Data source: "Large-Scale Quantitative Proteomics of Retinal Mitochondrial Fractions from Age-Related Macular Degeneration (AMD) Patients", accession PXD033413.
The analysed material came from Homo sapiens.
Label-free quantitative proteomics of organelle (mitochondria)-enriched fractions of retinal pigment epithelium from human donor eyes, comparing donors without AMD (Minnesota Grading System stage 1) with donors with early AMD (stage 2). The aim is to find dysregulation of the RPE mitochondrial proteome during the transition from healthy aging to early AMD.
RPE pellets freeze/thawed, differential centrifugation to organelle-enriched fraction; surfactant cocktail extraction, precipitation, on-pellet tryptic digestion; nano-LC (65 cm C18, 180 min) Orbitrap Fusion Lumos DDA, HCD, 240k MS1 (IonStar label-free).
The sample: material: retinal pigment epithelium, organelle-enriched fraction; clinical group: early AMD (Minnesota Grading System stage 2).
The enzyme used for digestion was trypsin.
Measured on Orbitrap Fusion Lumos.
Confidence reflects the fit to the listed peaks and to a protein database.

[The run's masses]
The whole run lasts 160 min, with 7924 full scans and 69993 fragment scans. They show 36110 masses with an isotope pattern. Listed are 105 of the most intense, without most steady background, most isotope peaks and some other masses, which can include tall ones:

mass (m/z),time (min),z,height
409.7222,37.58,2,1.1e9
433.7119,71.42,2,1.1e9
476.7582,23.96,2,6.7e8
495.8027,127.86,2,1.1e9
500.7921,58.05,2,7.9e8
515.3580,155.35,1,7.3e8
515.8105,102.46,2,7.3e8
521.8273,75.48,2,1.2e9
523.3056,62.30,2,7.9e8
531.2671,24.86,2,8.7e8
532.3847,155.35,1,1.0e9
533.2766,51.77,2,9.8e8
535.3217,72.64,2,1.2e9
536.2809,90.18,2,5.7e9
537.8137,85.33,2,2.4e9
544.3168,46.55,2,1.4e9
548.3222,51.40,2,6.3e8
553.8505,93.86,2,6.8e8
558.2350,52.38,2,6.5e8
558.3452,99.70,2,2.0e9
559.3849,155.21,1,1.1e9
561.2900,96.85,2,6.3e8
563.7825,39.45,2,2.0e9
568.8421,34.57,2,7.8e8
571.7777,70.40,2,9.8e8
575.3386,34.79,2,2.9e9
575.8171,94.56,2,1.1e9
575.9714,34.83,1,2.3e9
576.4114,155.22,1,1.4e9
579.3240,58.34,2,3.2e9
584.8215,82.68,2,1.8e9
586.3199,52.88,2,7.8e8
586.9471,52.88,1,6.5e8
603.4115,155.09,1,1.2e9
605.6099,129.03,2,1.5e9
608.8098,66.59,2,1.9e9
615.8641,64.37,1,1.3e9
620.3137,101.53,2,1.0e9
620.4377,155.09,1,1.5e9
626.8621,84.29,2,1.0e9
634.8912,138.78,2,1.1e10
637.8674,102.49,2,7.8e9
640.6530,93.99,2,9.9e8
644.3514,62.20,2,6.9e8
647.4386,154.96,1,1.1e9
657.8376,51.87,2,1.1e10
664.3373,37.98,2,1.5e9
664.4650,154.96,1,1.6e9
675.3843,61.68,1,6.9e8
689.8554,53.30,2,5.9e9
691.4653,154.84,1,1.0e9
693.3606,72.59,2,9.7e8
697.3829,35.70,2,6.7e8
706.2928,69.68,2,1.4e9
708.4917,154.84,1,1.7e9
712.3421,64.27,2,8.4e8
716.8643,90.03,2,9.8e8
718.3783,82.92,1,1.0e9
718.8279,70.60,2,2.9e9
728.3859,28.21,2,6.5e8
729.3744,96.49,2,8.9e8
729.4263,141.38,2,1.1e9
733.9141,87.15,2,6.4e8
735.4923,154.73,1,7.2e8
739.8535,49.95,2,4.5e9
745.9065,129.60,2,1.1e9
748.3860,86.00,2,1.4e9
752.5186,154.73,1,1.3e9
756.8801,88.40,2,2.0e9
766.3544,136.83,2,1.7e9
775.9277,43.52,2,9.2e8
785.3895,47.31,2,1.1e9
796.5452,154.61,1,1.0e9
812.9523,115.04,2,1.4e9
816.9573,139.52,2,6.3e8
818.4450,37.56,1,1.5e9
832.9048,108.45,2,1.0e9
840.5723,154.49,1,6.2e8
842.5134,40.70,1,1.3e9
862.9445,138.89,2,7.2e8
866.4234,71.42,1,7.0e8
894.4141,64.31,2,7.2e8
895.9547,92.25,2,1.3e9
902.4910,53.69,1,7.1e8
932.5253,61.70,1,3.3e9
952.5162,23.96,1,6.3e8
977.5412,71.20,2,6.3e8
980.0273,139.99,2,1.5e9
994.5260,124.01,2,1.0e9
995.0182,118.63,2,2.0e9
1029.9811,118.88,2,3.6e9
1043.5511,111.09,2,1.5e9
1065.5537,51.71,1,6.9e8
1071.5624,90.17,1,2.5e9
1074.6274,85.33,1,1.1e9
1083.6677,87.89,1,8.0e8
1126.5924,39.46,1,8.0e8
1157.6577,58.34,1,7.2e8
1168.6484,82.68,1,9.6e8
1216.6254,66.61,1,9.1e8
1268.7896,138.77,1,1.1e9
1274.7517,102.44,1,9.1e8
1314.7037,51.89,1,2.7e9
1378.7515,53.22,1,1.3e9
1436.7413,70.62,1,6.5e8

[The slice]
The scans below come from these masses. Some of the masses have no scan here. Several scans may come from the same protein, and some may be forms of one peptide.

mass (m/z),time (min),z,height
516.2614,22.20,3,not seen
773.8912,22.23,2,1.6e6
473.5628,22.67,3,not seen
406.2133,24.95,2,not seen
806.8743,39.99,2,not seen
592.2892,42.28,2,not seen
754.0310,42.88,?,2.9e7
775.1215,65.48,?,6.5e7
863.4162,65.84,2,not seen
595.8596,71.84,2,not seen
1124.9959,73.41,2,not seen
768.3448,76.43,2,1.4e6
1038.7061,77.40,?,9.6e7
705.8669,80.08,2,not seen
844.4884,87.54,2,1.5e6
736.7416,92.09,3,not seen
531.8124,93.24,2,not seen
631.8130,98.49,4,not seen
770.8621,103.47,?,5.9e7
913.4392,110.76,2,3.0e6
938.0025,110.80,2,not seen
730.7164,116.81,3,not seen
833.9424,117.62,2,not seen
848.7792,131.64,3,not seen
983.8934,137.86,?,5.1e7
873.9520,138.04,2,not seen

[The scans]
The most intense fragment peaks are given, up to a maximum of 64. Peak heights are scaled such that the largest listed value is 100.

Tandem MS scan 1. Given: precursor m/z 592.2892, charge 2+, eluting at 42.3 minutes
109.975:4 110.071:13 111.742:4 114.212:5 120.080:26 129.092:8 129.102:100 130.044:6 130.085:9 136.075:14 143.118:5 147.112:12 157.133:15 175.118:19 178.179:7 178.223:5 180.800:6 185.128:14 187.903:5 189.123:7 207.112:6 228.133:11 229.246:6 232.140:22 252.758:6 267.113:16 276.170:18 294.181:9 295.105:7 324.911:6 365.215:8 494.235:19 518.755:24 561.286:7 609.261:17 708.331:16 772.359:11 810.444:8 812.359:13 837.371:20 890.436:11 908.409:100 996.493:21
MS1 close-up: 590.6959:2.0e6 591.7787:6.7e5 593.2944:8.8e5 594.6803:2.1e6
Peaks accounted for: 175.118 -> y1 +R | 232.140 -> y2 +G | 494.235 -> y4 +FD | 609.261 -> y5 +D | 708.331 -> y6 +V | 837.371 -> y7 +E | 908.409 -> y8 +A | 518.755 -> y9(2+) +K | 276.170 -> b2 +FK | 120.080 -> imm. F
Candidates:
1) FKAEVDFDGR | 0.99

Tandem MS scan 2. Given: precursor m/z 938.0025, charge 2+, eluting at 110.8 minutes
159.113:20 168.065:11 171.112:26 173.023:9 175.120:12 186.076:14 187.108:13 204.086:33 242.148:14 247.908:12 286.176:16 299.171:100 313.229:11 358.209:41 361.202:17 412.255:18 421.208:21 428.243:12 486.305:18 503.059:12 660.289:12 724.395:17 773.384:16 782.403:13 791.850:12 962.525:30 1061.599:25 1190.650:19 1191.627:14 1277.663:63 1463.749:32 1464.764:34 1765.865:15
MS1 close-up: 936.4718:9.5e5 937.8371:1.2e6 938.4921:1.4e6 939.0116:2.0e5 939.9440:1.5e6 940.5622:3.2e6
Peaks accounted for: 358.209 -> y4 | 486.305 -> y5 +K | 962.525 -> y9 | 1061.599 -> y10 +V | 1190.650 -> y11 +E | 1277.663 -> y12 +S | 1463.749 -> y13 +W | 171.112 -> b2 +GI | 299.171 -> b3 +Q | 412.255 -> b4 +I | 187.108 -> y2-NH3 | 242.148 -> int(IQ) | 1464.764 -> y13 iso1
Candidates:
1) GIQIWSEVFTVEKPGGK | 0.99

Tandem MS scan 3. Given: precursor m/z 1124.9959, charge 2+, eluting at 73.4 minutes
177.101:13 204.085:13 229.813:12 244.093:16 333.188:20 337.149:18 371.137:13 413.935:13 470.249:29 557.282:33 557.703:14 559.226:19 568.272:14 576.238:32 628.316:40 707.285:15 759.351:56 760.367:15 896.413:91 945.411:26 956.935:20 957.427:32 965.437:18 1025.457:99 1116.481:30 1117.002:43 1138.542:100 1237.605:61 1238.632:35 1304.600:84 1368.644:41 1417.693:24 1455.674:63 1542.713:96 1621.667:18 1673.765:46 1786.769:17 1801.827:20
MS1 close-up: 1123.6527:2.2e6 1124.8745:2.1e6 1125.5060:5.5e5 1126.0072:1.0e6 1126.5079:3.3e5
Peaks accounted for: 333.188 -> y3 +GTR | 470.249 -> y4 +H | 557.282 -> y5 +S | 628.316 -> y6 +A | 759.351 -> y7 +M | 896.413 -> y8 +H | 1025.457 -> y9 +E | 1138.542 -> y10 +I | 1237.605 -> y11 +V | 1368.644 -> y12 +M | 1455.674 -> y13 +S | 1542.713 -> y14 +S | 1673.765 -> y15 +M | 1801.827 -> y16 +Q | 965.437 -> y17(2+) +Q | 576.238 -> b5 | 707.285 -> b6 +M | 1621.667 -> b14 | 956.935 -> y17-NH3(2+) | 177.101 -> a2 | 1116.481 -> precursor-NH3(2+) | 244.093 -> int(DQ)
Candidates:
1) GFDQQMSSMVIEHMASHGTR | 0.99

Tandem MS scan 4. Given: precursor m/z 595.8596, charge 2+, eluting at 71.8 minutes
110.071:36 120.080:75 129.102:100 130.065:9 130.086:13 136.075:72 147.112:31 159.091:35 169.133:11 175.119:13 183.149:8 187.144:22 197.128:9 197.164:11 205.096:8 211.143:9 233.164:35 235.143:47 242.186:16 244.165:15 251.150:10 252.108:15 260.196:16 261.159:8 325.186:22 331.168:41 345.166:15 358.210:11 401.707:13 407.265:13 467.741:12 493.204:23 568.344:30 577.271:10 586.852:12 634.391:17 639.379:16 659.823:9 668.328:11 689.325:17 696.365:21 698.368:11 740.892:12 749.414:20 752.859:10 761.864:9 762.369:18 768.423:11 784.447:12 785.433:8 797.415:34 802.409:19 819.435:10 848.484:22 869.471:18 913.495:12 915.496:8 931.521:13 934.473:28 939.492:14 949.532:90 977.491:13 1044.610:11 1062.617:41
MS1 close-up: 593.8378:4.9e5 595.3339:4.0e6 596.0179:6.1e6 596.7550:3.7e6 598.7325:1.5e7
Peaks accounted for: 147.112 -> y1 +K | 260.196 -> y2 +L | 407.265 -> y3 +F | 634.391 -> y5 +VQ | 749.414 -> y6 +D | 848.484 -> y7 +V | 949.532 -> y8 +T | 1062.617 -> y9 +L | 242.186 -> b2 +KL | 784.447 -> b7 | 931.521 -> b8 +F | 1044.610 -> b9 +L | 129.102 -> y1-H2O | 130.086 -> y1-NH3 | 586.852 -> precursor-H2O(2+) | 120.080 -> imm. F
Candidates:
1) KLTVDVQFLK | 0.99

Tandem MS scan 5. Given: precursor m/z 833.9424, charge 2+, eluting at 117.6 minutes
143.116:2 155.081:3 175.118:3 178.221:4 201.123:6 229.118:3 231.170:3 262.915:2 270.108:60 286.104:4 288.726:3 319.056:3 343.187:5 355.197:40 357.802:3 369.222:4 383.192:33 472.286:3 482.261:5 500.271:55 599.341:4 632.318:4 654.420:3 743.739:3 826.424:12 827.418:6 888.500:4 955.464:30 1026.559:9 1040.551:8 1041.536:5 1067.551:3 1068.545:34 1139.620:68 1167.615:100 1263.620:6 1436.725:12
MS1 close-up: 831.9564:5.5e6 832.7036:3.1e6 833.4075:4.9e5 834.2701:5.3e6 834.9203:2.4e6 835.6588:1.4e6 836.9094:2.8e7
Peaks accounted for: 231.170 -> y2 +IV | 500.271 -> y5 +PGD | 599.341 -> y6 +V | 343.187 -> b2 +WR | 826.424 -> b7 | 955.464 -> b8 +E | 1068.545 -> b9 +I | 1167.615 -> b10 +V | 1436.725 -> b13 +PGD | 482.261 -> y5-H2O | 1040.551 -> a9 | 1139.620 -> a10 | 155.081 -> int(PG) | 201.123 -> int(DI-CO) | 229.118 -> int(DI) | 270.108 -> int(PGD) | 383.192 -> int(PGDI)
Candidates:
1) WRPIASDEIVPGDIV | 0.90

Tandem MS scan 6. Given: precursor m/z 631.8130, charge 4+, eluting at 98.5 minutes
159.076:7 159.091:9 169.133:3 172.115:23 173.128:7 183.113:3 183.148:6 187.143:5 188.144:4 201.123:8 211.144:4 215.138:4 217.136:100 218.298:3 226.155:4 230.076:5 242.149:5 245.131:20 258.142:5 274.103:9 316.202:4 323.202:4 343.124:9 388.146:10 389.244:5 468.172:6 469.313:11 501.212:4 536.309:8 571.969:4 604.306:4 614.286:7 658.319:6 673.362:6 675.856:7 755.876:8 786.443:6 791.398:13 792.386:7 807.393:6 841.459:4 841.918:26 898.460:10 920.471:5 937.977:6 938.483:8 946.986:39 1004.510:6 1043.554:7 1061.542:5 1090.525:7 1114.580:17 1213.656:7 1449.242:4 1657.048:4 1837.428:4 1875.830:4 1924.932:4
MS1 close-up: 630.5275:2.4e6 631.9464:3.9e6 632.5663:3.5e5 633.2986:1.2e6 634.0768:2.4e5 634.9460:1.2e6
Peaks accounted for: 389.244 -> y3 +IEK | 536.309 -> y4 +F | 673.362 -> y5 +H | 786.443 -> y6 +L | 1043.554 -> y8 +QE | 1114.580 -> y9 +A | 1213.656 -> y10 +V | 675.856 -> y11(2+) +H | 755.876 -> y12(2+) +C(cam) | 791.398 -> y13(2+) +A | 841.918 -> y14(2+) +T | 898.460 -> y15(2+) +L | 946.986 -> y16(2+) +P | 1061.542 -> y18(2+) +DN | 245.131 -> b2 +MI | 258.142 -> y2-H2O | 937.977 -> y16-H2O(2+) | 938.483 -> y16-NH3(2+) | 217.136 -> a2 | 159.076 -> int(TG) | 183.148 -> int(PL-CO) | 187.143 -> int(IT-CO) | 211.144 -> int(PL) | 215.138 -> int(IT) | 230.076 -> int(DN) | 274.103 -> int(TGD) | 388.146 -> int(TGDN)
Candidates:
1) MITGDNPLTAC(cam)HVAQELHFIEK | 0.99

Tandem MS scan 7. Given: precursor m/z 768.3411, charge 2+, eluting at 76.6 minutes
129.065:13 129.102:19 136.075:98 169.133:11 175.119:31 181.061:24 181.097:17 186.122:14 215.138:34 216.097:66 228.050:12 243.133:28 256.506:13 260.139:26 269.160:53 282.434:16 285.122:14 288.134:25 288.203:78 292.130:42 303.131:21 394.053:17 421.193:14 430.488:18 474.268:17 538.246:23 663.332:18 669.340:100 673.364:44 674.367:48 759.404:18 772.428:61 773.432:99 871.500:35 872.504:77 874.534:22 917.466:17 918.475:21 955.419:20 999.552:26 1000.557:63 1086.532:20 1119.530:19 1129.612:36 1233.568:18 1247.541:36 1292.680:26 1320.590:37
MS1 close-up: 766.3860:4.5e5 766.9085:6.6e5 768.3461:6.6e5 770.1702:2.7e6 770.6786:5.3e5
Peaks accounted for: 269.160 -> y2 +HI | 669.340 -> y6 | 917.466 -> y8 +TF | 1233.568 -> y11 +SND | 1320.590 -> y12 +S | 216.097 -> b2 +SQ | 303.131 -> b3 +S | 285.122 -> b3-H2O | 538.246 -> int(PTAMH)
Candidates:
1) SQSSNDTFPTAMHI | 0.85

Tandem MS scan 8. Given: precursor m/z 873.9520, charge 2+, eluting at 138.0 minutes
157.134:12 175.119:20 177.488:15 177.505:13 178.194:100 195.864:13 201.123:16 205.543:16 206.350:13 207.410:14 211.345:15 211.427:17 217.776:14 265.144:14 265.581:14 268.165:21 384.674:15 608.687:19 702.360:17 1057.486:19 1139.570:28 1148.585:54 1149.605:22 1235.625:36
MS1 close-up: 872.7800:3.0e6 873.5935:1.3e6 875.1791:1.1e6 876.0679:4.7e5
Peaks accounted for: 175.119 -> y1 +R | 1148.585 -> y10 | 1235.625 -> y11 +S | 268.165 -> b3 +GPL
Candidates:
1) GPLMLSPSSLFSAFHR | 0.90

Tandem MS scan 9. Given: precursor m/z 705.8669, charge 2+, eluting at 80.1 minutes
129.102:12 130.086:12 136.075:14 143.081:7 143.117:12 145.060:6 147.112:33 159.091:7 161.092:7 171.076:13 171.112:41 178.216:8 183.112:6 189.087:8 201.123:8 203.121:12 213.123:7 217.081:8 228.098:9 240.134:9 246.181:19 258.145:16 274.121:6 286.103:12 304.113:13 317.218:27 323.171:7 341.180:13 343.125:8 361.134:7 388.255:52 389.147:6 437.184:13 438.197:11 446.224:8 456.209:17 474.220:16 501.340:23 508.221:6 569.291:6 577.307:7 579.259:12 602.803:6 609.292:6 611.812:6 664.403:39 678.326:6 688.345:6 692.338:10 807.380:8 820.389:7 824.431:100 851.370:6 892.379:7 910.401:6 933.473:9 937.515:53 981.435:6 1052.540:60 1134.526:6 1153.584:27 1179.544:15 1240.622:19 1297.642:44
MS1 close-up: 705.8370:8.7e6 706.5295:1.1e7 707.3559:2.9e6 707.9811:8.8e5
Peaks accounted for: 147.112 -> y1 +K | 246.181 -> y2 +V | 317.218 -> y3 +A | 388.255 -> y4 +A | 501.340 -> y5 +I | 664.403 -> y6 +Y | 824.431 -> y7 +C(cam) | 937.515 -> y8 +L | 1052.540 -> y9 +D | 1153.584 -> y10 +T | 1240.622 -> y11 +S | 1297.642 -> y12 +G | 171.112 -> b2 +LG | 258.145 -> b3 +S | 474.220 -> b5 +TD | 910.401 -> b8 +LC(cam)Y | 129.102 -> y1-H2O | 130.086 -> y1-NH3 | 611.812 -> y11-H2O(2+) | 240.134 -> b3-H2O | 341.180 -> b4-H2O | 456.209 -> b5-H2O | 569.291 -> b6-H2O | 892.379 -> b8-H2O | 143.117 -> a2 | 446.224 -> a5 | 143.081 -> int(AA) | 145.060 -> int(GS) | 161.092 -> int(ST-CO) | 171.076 -> int(ST-H2O) | 189.087 -> int(ST) | 217.081 -> int(TD) | 274.121 -> int(LC(cam)) | 286.103 -> int(STD-H2O) | 304.113 -> int(STD) | 361.134 -> int(GSTD) | 389.147 -> int(DLC(cam)) | 437.184 -> int(LC(cam)Y) | 508.221 -> int(C(cam)YIA) | 136.075 -> imm. Y
Candidates:
1) LGSTDLC(cam)YIAAVK | 0.99

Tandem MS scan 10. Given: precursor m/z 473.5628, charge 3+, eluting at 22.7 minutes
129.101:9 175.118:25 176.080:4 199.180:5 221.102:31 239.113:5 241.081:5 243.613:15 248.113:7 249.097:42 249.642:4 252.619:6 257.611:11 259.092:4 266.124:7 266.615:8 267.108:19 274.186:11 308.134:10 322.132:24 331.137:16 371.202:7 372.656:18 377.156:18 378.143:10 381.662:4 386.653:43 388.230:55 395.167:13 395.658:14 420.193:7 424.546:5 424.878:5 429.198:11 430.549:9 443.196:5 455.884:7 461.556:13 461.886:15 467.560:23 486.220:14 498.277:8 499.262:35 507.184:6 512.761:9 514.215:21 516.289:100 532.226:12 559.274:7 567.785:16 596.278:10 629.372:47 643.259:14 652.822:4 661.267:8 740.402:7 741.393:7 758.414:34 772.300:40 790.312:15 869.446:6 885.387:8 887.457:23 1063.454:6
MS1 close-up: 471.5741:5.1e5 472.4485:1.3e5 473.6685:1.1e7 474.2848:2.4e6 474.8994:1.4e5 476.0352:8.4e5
Peaks accounted for: 175.118 -> y1 +R | 274.186 -> y2 +V | 388.230 -> y3 +N | 516.289 -> y4 +Q | 629.372 -> y5 +I | 758.414 -> y6 +E | 887.457 -> y7 +E | 512.761 -> y8(2+) +H | 430.549 -> y10(3+) +HQ | 267.108 -> b2 +EH | 395.167 -> b3 +Q | 532.226 -> b4 +H | 266.615 -> b4(2+) | 661.267 -> b5 +E | 331.137 -> b5(2+) | 790.312 -> b6 +E | 395.658 -> b6(2+) | 371.202 -> y3-NH3 | 498.277 -> y4-H2O | 499.262 -> y4-NH3 | 740.402 -> y6-H2O | 741.393 -> y6-NH3 | 869.446 -> y7-H2O | 567.785 -> y9-H2O(2+) | 249.097 -> b2-H2O | 377.156 -> b3-H2O | 378.143 -> b3-NH3 | 514.215 -> b4-H2O | 257.611 -> b4-H2O(2+) | 643.259 -> b5-H2O | 322.132 -> b5-H2O(2+) | 772.300 -> b6-H2O | 386.653 -> b6-H2O(2+) | 885.387 -> b7-H2O | 443.196 -> b7-H2O(2+) | 239.113 -> a2 | 467.560 -> precursor-H2O(3+) | 241.081 -> int(EE-H2O) | 259.092 -> int(EE) | 266.124 -> int(HQ)
Candidates:
1) EHQHEEIQNVR | 0.99

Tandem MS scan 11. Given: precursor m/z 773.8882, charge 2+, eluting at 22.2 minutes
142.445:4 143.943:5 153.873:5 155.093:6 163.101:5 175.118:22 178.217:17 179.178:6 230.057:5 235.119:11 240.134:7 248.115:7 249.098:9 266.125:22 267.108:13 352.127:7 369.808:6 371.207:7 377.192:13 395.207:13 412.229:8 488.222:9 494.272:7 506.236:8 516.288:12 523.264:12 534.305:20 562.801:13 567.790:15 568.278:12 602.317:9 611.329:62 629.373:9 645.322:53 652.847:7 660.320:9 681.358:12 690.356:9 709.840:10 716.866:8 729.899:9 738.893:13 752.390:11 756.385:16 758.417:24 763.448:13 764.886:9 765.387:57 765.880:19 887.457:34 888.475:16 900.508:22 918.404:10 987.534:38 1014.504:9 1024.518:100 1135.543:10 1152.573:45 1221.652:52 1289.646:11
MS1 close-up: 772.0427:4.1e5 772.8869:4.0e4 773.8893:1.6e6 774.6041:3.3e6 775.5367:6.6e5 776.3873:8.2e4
Compared with scan 10, the neutral mass is about 128.10 Da heavier. Recurring here: that scan's y1, y4, y5, y6 and y7. Moved by the same mass: that scan's b2 to 395.207 (b3 here), b3 to 523.264 (b4 here), b4 to 660.320 (b5 here), b6 to 918.404 (b7 here).
Peaks accounted for: 175.118 -> y1 +R | 516.288 -> y4 +QNV | 629.373 -> y5 +I | 758.417 -> y6 +E | 887.457 -> y7 +E | 1024.518 -> y8 +H | 1152.573 -> y9 +Q | 1289.646 -> y10 +H | 645.322 -> y10(2+) | 709.840 -> y11(2+) +E | 395.207 -> b3 +KEH | 523.264 -> b4 +Q | 660.320 -> b5 +H | 918.404 -> b7 +EE | 371.207 -> y3-NH3 | 1135.543 -> y9-NH3 | 567.790 -> y9-H2O(2+) | 568.278 -> y9-NH3(2+) | 240.134 -> b2-H2O | 377.192 -> b3-H2O | 506.236 -> b4-NH3 | 764.886 -> precursor-H2O(2+) | 249.098 -> int(EH-H2O) | 266.125 -> int(HQ) | 267.108 -> int(EH)
Candidates:
1) KEHQHEEIQNVR | 0.99

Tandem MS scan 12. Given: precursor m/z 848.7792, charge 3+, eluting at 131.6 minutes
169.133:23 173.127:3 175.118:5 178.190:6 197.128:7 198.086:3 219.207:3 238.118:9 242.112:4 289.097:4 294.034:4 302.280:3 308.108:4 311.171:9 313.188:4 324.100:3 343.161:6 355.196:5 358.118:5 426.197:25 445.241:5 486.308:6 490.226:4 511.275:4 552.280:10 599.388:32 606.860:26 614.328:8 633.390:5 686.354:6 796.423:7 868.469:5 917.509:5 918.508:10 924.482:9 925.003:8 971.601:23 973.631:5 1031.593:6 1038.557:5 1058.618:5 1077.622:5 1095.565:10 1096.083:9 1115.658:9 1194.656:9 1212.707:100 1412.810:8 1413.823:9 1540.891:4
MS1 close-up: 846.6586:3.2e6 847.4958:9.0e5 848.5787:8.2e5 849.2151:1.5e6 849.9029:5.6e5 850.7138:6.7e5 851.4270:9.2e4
Peaks accounted for: 175.118 -> y1 +R | 599.388 -> y5 | 971.601 -> y8 +PFK | 486.308 -> y8(2+) | 1058.618 -> y9 +S | 1115.658 -> y10 +G | 1212.707 -> y11 +P | 606.860 -> y11(2+) | 1412.810 -> y13 +SL | 1540.891 -> y14 +Q | 924.482 -> y16(2+) +FC(cam) | 1038.557 -> y18(2+) +DI | 1095.565 -> y19(2+) +N | 355.196 -> b4 | 238.118 -> b3-H2O | 169.133 -> int(PV-CO) | 197.128 -> int(PV) | 242.112 -> int(PGS) | 289.097 -> int(C(cam)Q) | 308.108 -> int(FC(cam)) | 311.171 -> int(PVN) | 343.161 -> int(NDI) | 426.197 -> int(PVND) | 490.226 -> int(NDIF) | 614.328 -> int(PGSPFK) | 686.354 -> int(PVNDIF) | 1413.823 -> y13 iso1
Candidates:
1) ASPVNDIFC(cam)QSLPGSPFKPLTLR | 0.99

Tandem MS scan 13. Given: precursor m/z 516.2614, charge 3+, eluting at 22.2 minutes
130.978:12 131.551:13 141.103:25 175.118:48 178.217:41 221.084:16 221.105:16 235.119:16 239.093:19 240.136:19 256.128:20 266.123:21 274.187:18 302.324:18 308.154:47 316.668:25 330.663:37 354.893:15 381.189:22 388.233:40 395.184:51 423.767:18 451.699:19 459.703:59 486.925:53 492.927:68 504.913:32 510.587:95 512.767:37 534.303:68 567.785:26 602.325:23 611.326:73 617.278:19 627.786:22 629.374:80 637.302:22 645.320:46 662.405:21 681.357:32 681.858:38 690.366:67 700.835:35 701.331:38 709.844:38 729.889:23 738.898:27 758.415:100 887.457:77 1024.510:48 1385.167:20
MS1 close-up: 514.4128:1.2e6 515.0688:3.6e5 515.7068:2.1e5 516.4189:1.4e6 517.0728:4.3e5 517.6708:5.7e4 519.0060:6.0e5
The same neutral mass as scan 11, at another charge and at about the same time. Recurring here: scan 11's y1, y5, y6, y7, y8, y10(2+) and y11(2+).
Peaks accounted for: 175.118 -> y1 +R | 274.187 -> y2 +V | 388.233 -> y3 +N | 629.374 -> y5 +IQ | 758.415 -> y6 +E | 887.457 -> y7 +E | 1024.510 -> y8 +H | 512.767 -> y8(2+) | 645.320 -> y10(2+) +HQ | 709.844 -> y11(2+) +E | 330.663 -> b5(2+) | 395.184 -> b6(2+) +E | 459.703 -> b7(2+) +E | 637.302 -> b10(2+) +IQN | 567.785 -> y9-H2O(2+) | 700.835 -> y11-H2O(2+) | 701.331 -> y11-NH3(2+) | 240.136 -> b2-H2O | 510.587 -> precursor-NH3(3+) | 266.123 -> int(HQ)
Candidates:
1) KEHQHEEIQNVR | 0.99

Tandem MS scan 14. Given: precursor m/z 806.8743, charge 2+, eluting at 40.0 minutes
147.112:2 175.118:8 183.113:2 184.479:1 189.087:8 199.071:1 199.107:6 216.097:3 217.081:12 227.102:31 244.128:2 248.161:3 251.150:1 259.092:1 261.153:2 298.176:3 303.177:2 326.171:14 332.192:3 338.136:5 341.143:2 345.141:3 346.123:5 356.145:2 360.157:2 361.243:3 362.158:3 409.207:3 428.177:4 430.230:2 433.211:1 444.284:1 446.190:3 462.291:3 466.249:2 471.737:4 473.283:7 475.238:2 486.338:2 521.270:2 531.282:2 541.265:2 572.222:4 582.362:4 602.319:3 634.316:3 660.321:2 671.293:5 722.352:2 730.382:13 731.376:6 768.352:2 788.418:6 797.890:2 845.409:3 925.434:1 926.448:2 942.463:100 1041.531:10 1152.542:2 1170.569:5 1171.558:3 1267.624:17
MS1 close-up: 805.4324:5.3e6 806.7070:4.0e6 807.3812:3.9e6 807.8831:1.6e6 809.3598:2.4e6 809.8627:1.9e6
Peaks accounted for: 175.118 -> y1 +R | 303.177 -> y2 +Q | 473.283 -> y4 +GL | 602.319 -> y5 +E | 730.382 -> y6 +Q | 845.409 -> y7 +D | 942.463 -> y8 +P | 471.737 -> y8(2+) | 1041.531 -> y9 +V | 521.270 -> y9(2+) | 1170.569 -> y10 +E | 1267.624 -> y11 +P | 634.316 -> y11(2+) | 217.081 -> b2 +SE | 346.123 -> b3 +E | 572.222 -> b5 +PE | 671.293 -> b6 +V | 925.434 -> y8-NH3 | 199.071 -> b2-H2O | 189.087 -> a2 | 199.107 -> int(EP-CO) | 227.102 -> int(EP) | 259.092 -> int(EE) | 326.171 -> int(PEV) | 338.136 -> int(EEP-H2O) | 341.143 -> int(PDQ) | 356.145 -> int(EEP)
Candidates:
1) SEEPEVPDQEGLQR | 0.99

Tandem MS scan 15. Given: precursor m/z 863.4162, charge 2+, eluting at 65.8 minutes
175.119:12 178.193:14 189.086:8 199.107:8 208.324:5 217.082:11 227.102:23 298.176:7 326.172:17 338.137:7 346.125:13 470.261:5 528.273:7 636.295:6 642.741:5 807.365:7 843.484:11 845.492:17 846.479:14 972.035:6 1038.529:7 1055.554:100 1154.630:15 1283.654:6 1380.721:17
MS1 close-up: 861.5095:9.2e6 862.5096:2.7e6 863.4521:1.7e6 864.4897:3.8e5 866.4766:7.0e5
Against scan 14, the neutral mass is about 113.08 Da heavier. Recurring here: scan 14's b2 and b3. Moved by the same mass, divided by the ion's charge: that scan's y6 to 843.484 (y7 here), y8 to 1055.554 (y9 here), y8(2+) to 528.273 (y9(2+) here), y9 to 1154.630 (y10 here), y10 to 1283.654 (y11 here).
Peaks accounted for: 843.484 -> y7 | 1055.554 -> y9 +PD | 528.273 -> y9(2+) | 1154.630 -> y10 +V | 1283.654 -> y11 +E | 1380.721 -> y12 +P | 217.082 -> b2 +SE | 346.125 -> b3 +E | 1038.529 -> y9-NH3 | 189.086 -> a2 | 199.107 -> int(EP-CO) | 227.102 -> int(EP) | 326.172 -> int(PEV)
Candidates:
1) SEEPEVPDQEGLQRI | 0.90

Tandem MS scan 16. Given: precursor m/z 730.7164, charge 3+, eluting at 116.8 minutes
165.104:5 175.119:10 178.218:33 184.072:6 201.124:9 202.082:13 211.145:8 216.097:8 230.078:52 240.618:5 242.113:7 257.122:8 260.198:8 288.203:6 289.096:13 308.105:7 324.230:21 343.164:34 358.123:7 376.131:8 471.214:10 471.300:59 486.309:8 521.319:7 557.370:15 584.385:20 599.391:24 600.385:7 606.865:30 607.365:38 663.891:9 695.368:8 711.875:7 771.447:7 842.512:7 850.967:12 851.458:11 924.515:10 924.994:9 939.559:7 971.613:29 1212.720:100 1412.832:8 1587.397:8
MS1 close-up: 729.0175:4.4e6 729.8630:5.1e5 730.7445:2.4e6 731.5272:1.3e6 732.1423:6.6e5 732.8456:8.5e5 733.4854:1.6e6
Relative to scan 12, this peptide measures about 354.19 Da lighter. Shared peaks include that scan's y1, y5, y8, y8(2+), y11, y11(2+) and y13.
Peaks accounted for: 175.119 -> y1 +R | 288.203 -> y2 +L | 599.391 -> y5 +PLT | 971.613 -> y8 +PFK | 486.309 -> y8(2+) | 1212.720 -> y11 +PGS | 606.865 -> y11(2+) | 1412.832 -> y13 +SL | 850.967 -> y15(2+) +C(cam)Q | 924.515 -> y16(2+) +F | 230.078 -> b2 +ND | 343.164 -> b3 +I | 521.319 -> y9-NH3(2+) | 202.082 -> a2 | 201.124 -> int(SL) | 211.145 -> int(LP) | 216.097 -> int(QS) | 242.113 -> int(PGS) | 289.096 -> int(C(cam)Q) | 358.123 -> int(C(cam)QS-H2O) | 376.131 -> int(C(cam)QS) | 607.365 -> y11(2+) iso1
Candidates:
1) NDIFC(cam)QSLPGSPFKPLTLR | 0.99

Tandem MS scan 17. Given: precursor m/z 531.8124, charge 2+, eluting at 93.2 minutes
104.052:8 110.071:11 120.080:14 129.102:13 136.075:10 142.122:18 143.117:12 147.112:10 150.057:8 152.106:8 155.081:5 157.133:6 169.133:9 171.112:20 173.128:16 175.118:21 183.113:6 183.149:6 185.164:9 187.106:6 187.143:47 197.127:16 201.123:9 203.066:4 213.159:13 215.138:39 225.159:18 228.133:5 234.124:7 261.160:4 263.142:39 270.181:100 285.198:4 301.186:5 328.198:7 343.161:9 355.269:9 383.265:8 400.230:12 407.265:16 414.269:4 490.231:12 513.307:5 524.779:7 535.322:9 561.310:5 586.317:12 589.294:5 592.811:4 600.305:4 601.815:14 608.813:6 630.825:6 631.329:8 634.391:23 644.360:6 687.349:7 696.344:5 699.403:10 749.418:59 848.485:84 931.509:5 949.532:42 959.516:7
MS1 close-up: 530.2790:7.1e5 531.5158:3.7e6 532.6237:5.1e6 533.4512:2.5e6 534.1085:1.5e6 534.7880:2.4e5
Relative to scan 4, the neutral mass is about 128.09 Da lighter. Recurring here: scan 4's y1, y3, y5, y6, y7 and y8.
Peaks accounted for: 147.112 -> y1 +K | 407.265 -> y3 +FL | 535.322 -> y4 +Q | 634.391 -> y5 +V | 749.418 -> y6 +D | 848.485 -> y7 +V | 949.532 -> y8 +T | 215.138 -> b2 +LT | 129.102 -> y1-H2O | 197.127 -> b2-H2O | 187.143 -> a2 | 343.161 -> int(DVQ) | 490.231 -> int(DVQF) | 120.080 -> imm. F
Candidates:
1) LTVDVQFLK | 0.99

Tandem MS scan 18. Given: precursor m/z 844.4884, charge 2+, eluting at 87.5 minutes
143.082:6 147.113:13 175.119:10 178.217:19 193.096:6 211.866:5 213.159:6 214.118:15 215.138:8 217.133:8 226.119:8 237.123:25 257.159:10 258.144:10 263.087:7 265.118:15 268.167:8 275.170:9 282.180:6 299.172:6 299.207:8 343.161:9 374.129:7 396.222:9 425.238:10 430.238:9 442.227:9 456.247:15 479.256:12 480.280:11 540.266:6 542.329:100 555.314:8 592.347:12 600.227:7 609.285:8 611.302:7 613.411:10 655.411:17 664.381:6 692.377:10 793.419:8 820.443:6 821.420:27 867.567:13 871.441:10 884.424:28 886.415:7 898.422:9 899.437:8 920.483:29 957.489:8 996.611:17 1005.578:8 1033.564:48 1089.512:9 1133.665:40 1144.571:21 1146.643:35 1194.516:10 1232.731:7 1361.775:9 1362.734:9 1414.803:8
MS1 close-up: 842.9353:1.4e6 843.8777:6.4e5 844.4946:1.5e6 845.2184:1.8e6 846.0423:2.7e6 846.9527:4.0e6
Peaks accounted for: 147.113 -> y1 +K | 275.170 -> y2 +Q | 542.329 -> y5 +PGL | 655.411 -> y6 +L | 867.567 -> y8 +VL | 996.611 -> y9 +E | 1133.665 -> y10 +H | 1232.731 -> y11 +V | 1361.775 -> y12 +E | 143.082 -> b2 +AA | 214.118 -> b3 +A | 456.247 -> b5 +IE | 555.314 -> b6 +V | 692.377 -> b7 +H | 821.420 -> b8 +E | 920.483 -> b9 +V | 1033.564 -> b10 +L | 1146.643 -> b11 +L | 257.159 -> y2-H2O | 258.144 -> y2-NH3 | 664.381 -> a7 | 793.419 -> a8 | 1005.578 -> a10 | 213.159 -> int(VL) | 268.167 -> int(LPG) | 299.172 -> int(GLQ) | 396.222 -> int(PGLQ)
Candidates:
1) AAAIEVHEVLLPGLQK | 0.99

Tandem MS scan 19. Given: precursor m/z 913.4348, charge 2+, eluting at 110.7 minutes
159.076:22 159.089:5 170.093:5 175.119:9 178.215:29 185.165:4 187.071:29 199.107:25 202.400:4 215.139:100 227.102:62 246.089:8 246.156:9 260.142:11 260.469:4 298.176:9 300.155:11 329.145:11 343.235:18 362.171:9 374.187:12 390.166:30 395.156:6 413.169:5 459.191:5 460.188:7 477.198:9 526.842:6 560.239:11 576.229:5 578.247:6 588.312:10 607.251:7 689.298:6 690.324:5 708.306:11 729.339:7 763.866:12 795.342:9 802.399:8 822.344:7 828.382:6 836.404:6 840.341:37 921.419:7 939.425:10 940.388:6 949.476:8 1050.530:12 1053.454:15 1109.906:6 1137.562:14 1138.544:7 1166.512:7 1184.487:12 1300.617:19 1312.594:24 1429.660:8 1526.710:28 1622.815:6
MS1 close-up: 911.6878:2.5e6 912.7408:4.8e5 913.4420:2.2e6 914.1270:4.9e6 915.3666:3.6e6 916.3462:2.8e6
Peaks accounted for: 215.139 -> y2 +PV | 343.235 -> y3 +K | 588.312 -> y5 +NM | 802.399 -> y7 +DV | 949.476 -> y8 +F | 1050.530 -> y9 +T | 1137.562 -> y10 +S | 1300.617 -> y11 +Y | 1429.660 -> y12 +E | 1526.710 -> y13 +P | 763.866 -> y13(2+) | 187.071 -> b2 +DA | 300.155 -> b3 +L | 159.076 -> a2 | 329.145 -> int(DVN) | 362.171 -> int(FDV) | 374.187 -> int(NMK) | 390.166 -> int(PEY) | 460.188 -> int(DVNM) | 477.198 -> int(PEYS) | 578.247 -> int(PEYST)
Candidates:
1) DALPEYSTFDVNMKPV | 0.99

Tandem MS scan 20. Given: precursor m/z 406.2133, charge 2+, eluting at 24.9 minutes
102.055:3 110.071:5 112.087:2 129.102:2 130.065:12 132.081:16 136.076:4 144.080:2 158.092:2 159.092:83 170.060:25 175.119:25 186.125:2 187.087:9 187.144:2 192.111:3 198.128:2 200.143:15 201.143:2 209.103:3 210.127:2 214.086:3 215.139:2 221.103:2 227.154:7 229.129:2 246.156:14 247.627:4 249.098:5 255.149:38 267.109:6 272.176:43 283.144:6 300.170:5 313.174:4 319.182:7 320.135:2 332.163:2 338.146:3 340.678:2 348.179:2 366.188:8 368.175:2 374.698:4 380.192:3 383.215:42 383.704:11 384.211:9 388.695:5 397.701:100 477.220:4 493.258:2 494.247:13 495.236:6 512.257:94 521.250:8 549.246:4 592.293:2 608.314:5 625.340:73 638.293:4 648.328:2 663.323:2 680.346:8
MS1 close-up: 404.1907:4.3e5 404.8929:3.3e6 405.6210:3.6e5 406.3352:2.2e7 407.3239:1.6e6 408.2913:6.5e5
Peaks accounted for: 175.119 -> y1 +R | 246.156 -> y2 +A | 625.340 -> y6 | 313.174 -> y6(2+) | 495.236 -> b4 | 158.092 -> y1-NH3 | 229.129 -> y2-NH3 | 608.314 -> y6-NH3 | 477.220 -> b4-H2O | 549.246 -> b5-NH3 | 397.701 -> precursor-NH3(2+) | 380.192 -> int(PPNA) | 112.087 -> imm. R-NH3 | 159.092 -> imm. W
Candidates:
1) WPPNAAR | 0.90

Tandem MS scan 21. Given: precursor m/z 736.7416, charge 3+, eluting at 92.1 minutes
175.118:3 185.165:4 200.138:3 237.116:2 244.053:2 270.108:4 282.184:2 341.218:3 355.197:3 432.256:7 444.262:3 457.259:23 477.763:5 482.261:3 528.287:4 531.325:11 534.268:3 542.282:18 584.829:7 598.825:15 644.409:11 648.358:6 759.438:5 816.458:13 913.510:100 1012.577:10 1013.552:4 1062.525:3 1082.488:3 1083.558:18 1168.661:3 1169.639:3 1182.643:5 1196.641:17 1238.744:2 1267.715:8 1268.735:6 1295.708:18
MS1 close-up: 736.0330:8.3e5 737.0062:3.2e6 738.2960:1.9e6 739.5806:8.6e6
Peaks accounted for: 175.118 -> y1 +R | 432.256 -> y4 +SIG | 531.325 -> y5 +V | 644.409 -> y6 +I | 759.438 -> y7 +D | 816.458 -> y8 +G | 913.510 -> y9 +P | 457.259 -> y9(2+) | 1012.577 -> y10 +V | 477.763 -> b8(2+) | 1083.558 -> b9 +E | 542.282 -> b9(2+) | 1196.641 -> b10 +I | 598.825 -> b10(2+) | 1295.708 -> b11 +V | 648.358 -> b11(2+) | 1267.715 -> a11 | 270.108 -> int(PGD) | 282.184 -> int(PIA) | 482.261 -> int(PGDIV)
Candidates:
1) KWRPIASDEIVPGDIVSIGR | 0.99

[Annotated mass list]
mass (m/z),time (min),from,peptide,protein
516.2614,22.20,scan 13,KEHQHEEIQNVR,ATL3
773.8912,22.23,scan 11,KEHQHEEIQNVR,ATL3
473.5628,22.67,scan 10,EHQHEEIQNVR,ATL3
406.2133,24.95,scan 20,WPPNAAR,FH
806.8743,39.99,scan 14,SEEPEVPDQEGLQR,SPNS1
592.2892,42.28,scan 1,FKAEVDFDGR,SLC30A9
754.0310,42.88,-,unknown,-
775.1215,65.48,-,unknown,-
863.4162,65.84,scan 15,SEEPEVPDQEGLQRI,SPNS1
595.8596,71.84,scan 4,KLTVDVQFLK,NAAA
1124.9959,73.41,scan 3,GFDQQMSSMVIEHMASHGTR,TXNRD2
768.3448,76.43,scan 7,SQSSNDTFPTAMHI,FH
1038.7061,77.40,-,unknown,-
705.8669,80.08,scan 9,LGSTDLC(cam)YIAAVK,ATP13A1
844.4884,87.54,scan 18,AAAIEVHEVLLPGLQK,FH
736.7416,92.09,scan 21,KWRPIASDEIVPGDIVSIGR,ATP13A1
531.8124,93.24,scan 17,LTVDVQFLK,NAAA
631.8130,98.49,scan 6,MITGDNPLTAC(cam)HVAQELHFIEK,ATP13A1
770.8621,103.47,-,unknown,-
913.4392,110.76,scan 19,DALPEYSTFDVNMKPV,MRPL19
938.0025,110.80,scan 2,GIQIWSEVFTVEKPGGK,ATL3
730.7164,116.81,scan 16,NDIFC(cam)QSLPGSPFKPLTLR,ERLEC1
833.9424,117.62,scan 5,WRPIASDEIVPGDIV,ATP13A1
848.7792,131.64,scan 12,ASPVNDIFC(cam)QSLPGSPFKPLTLR,ERLEC1
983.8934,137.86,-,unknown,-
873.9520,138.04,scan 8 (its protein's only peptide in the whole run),GPLMLSPSSLFSAFHR,LPIN2 (rests on one peptide)

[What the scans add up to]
- Scans 2, 10, 11 and 13: 3 peptides of Atlastin-3 (ATL3, Q6DD88). These scans cover residues 118-134 and 239-250 of its 541 residues.
- Scans 4 and 17: 2 peptides of N-acylethanolamine-hydrolyzing acid amidase (NAAA, Q02083). These scans cover residues 154-163 of its 359 residues.
- Scans 5, 6, 9 and 21: 4 peptides of Endoplasmic reticulum transmembrane helix translocase (ATP13A1, Q9HD20). These scans cover residues 308-327, 642-654 and 745-766 of its 1204 residues.
- Scans 7, 18 and 20: 3 peptides of Fumarate hydratase, mitochondrial (FH, P07954). These scans cover residues 37-43 and 184-213 of its 510 residues.
- Scans 12 and 16: 2 peptides of Endoplasmic reticulum lectin 1 (ERLEC1, Q96DZ1). These scans cover residues 253-275 of its 483 residues.
- Scans 14 and 15: 2 peptides of Protein spinster homolog 1 (SPNS1, Q9H2V7). These scans cover residues 36-50 of its 528 residues.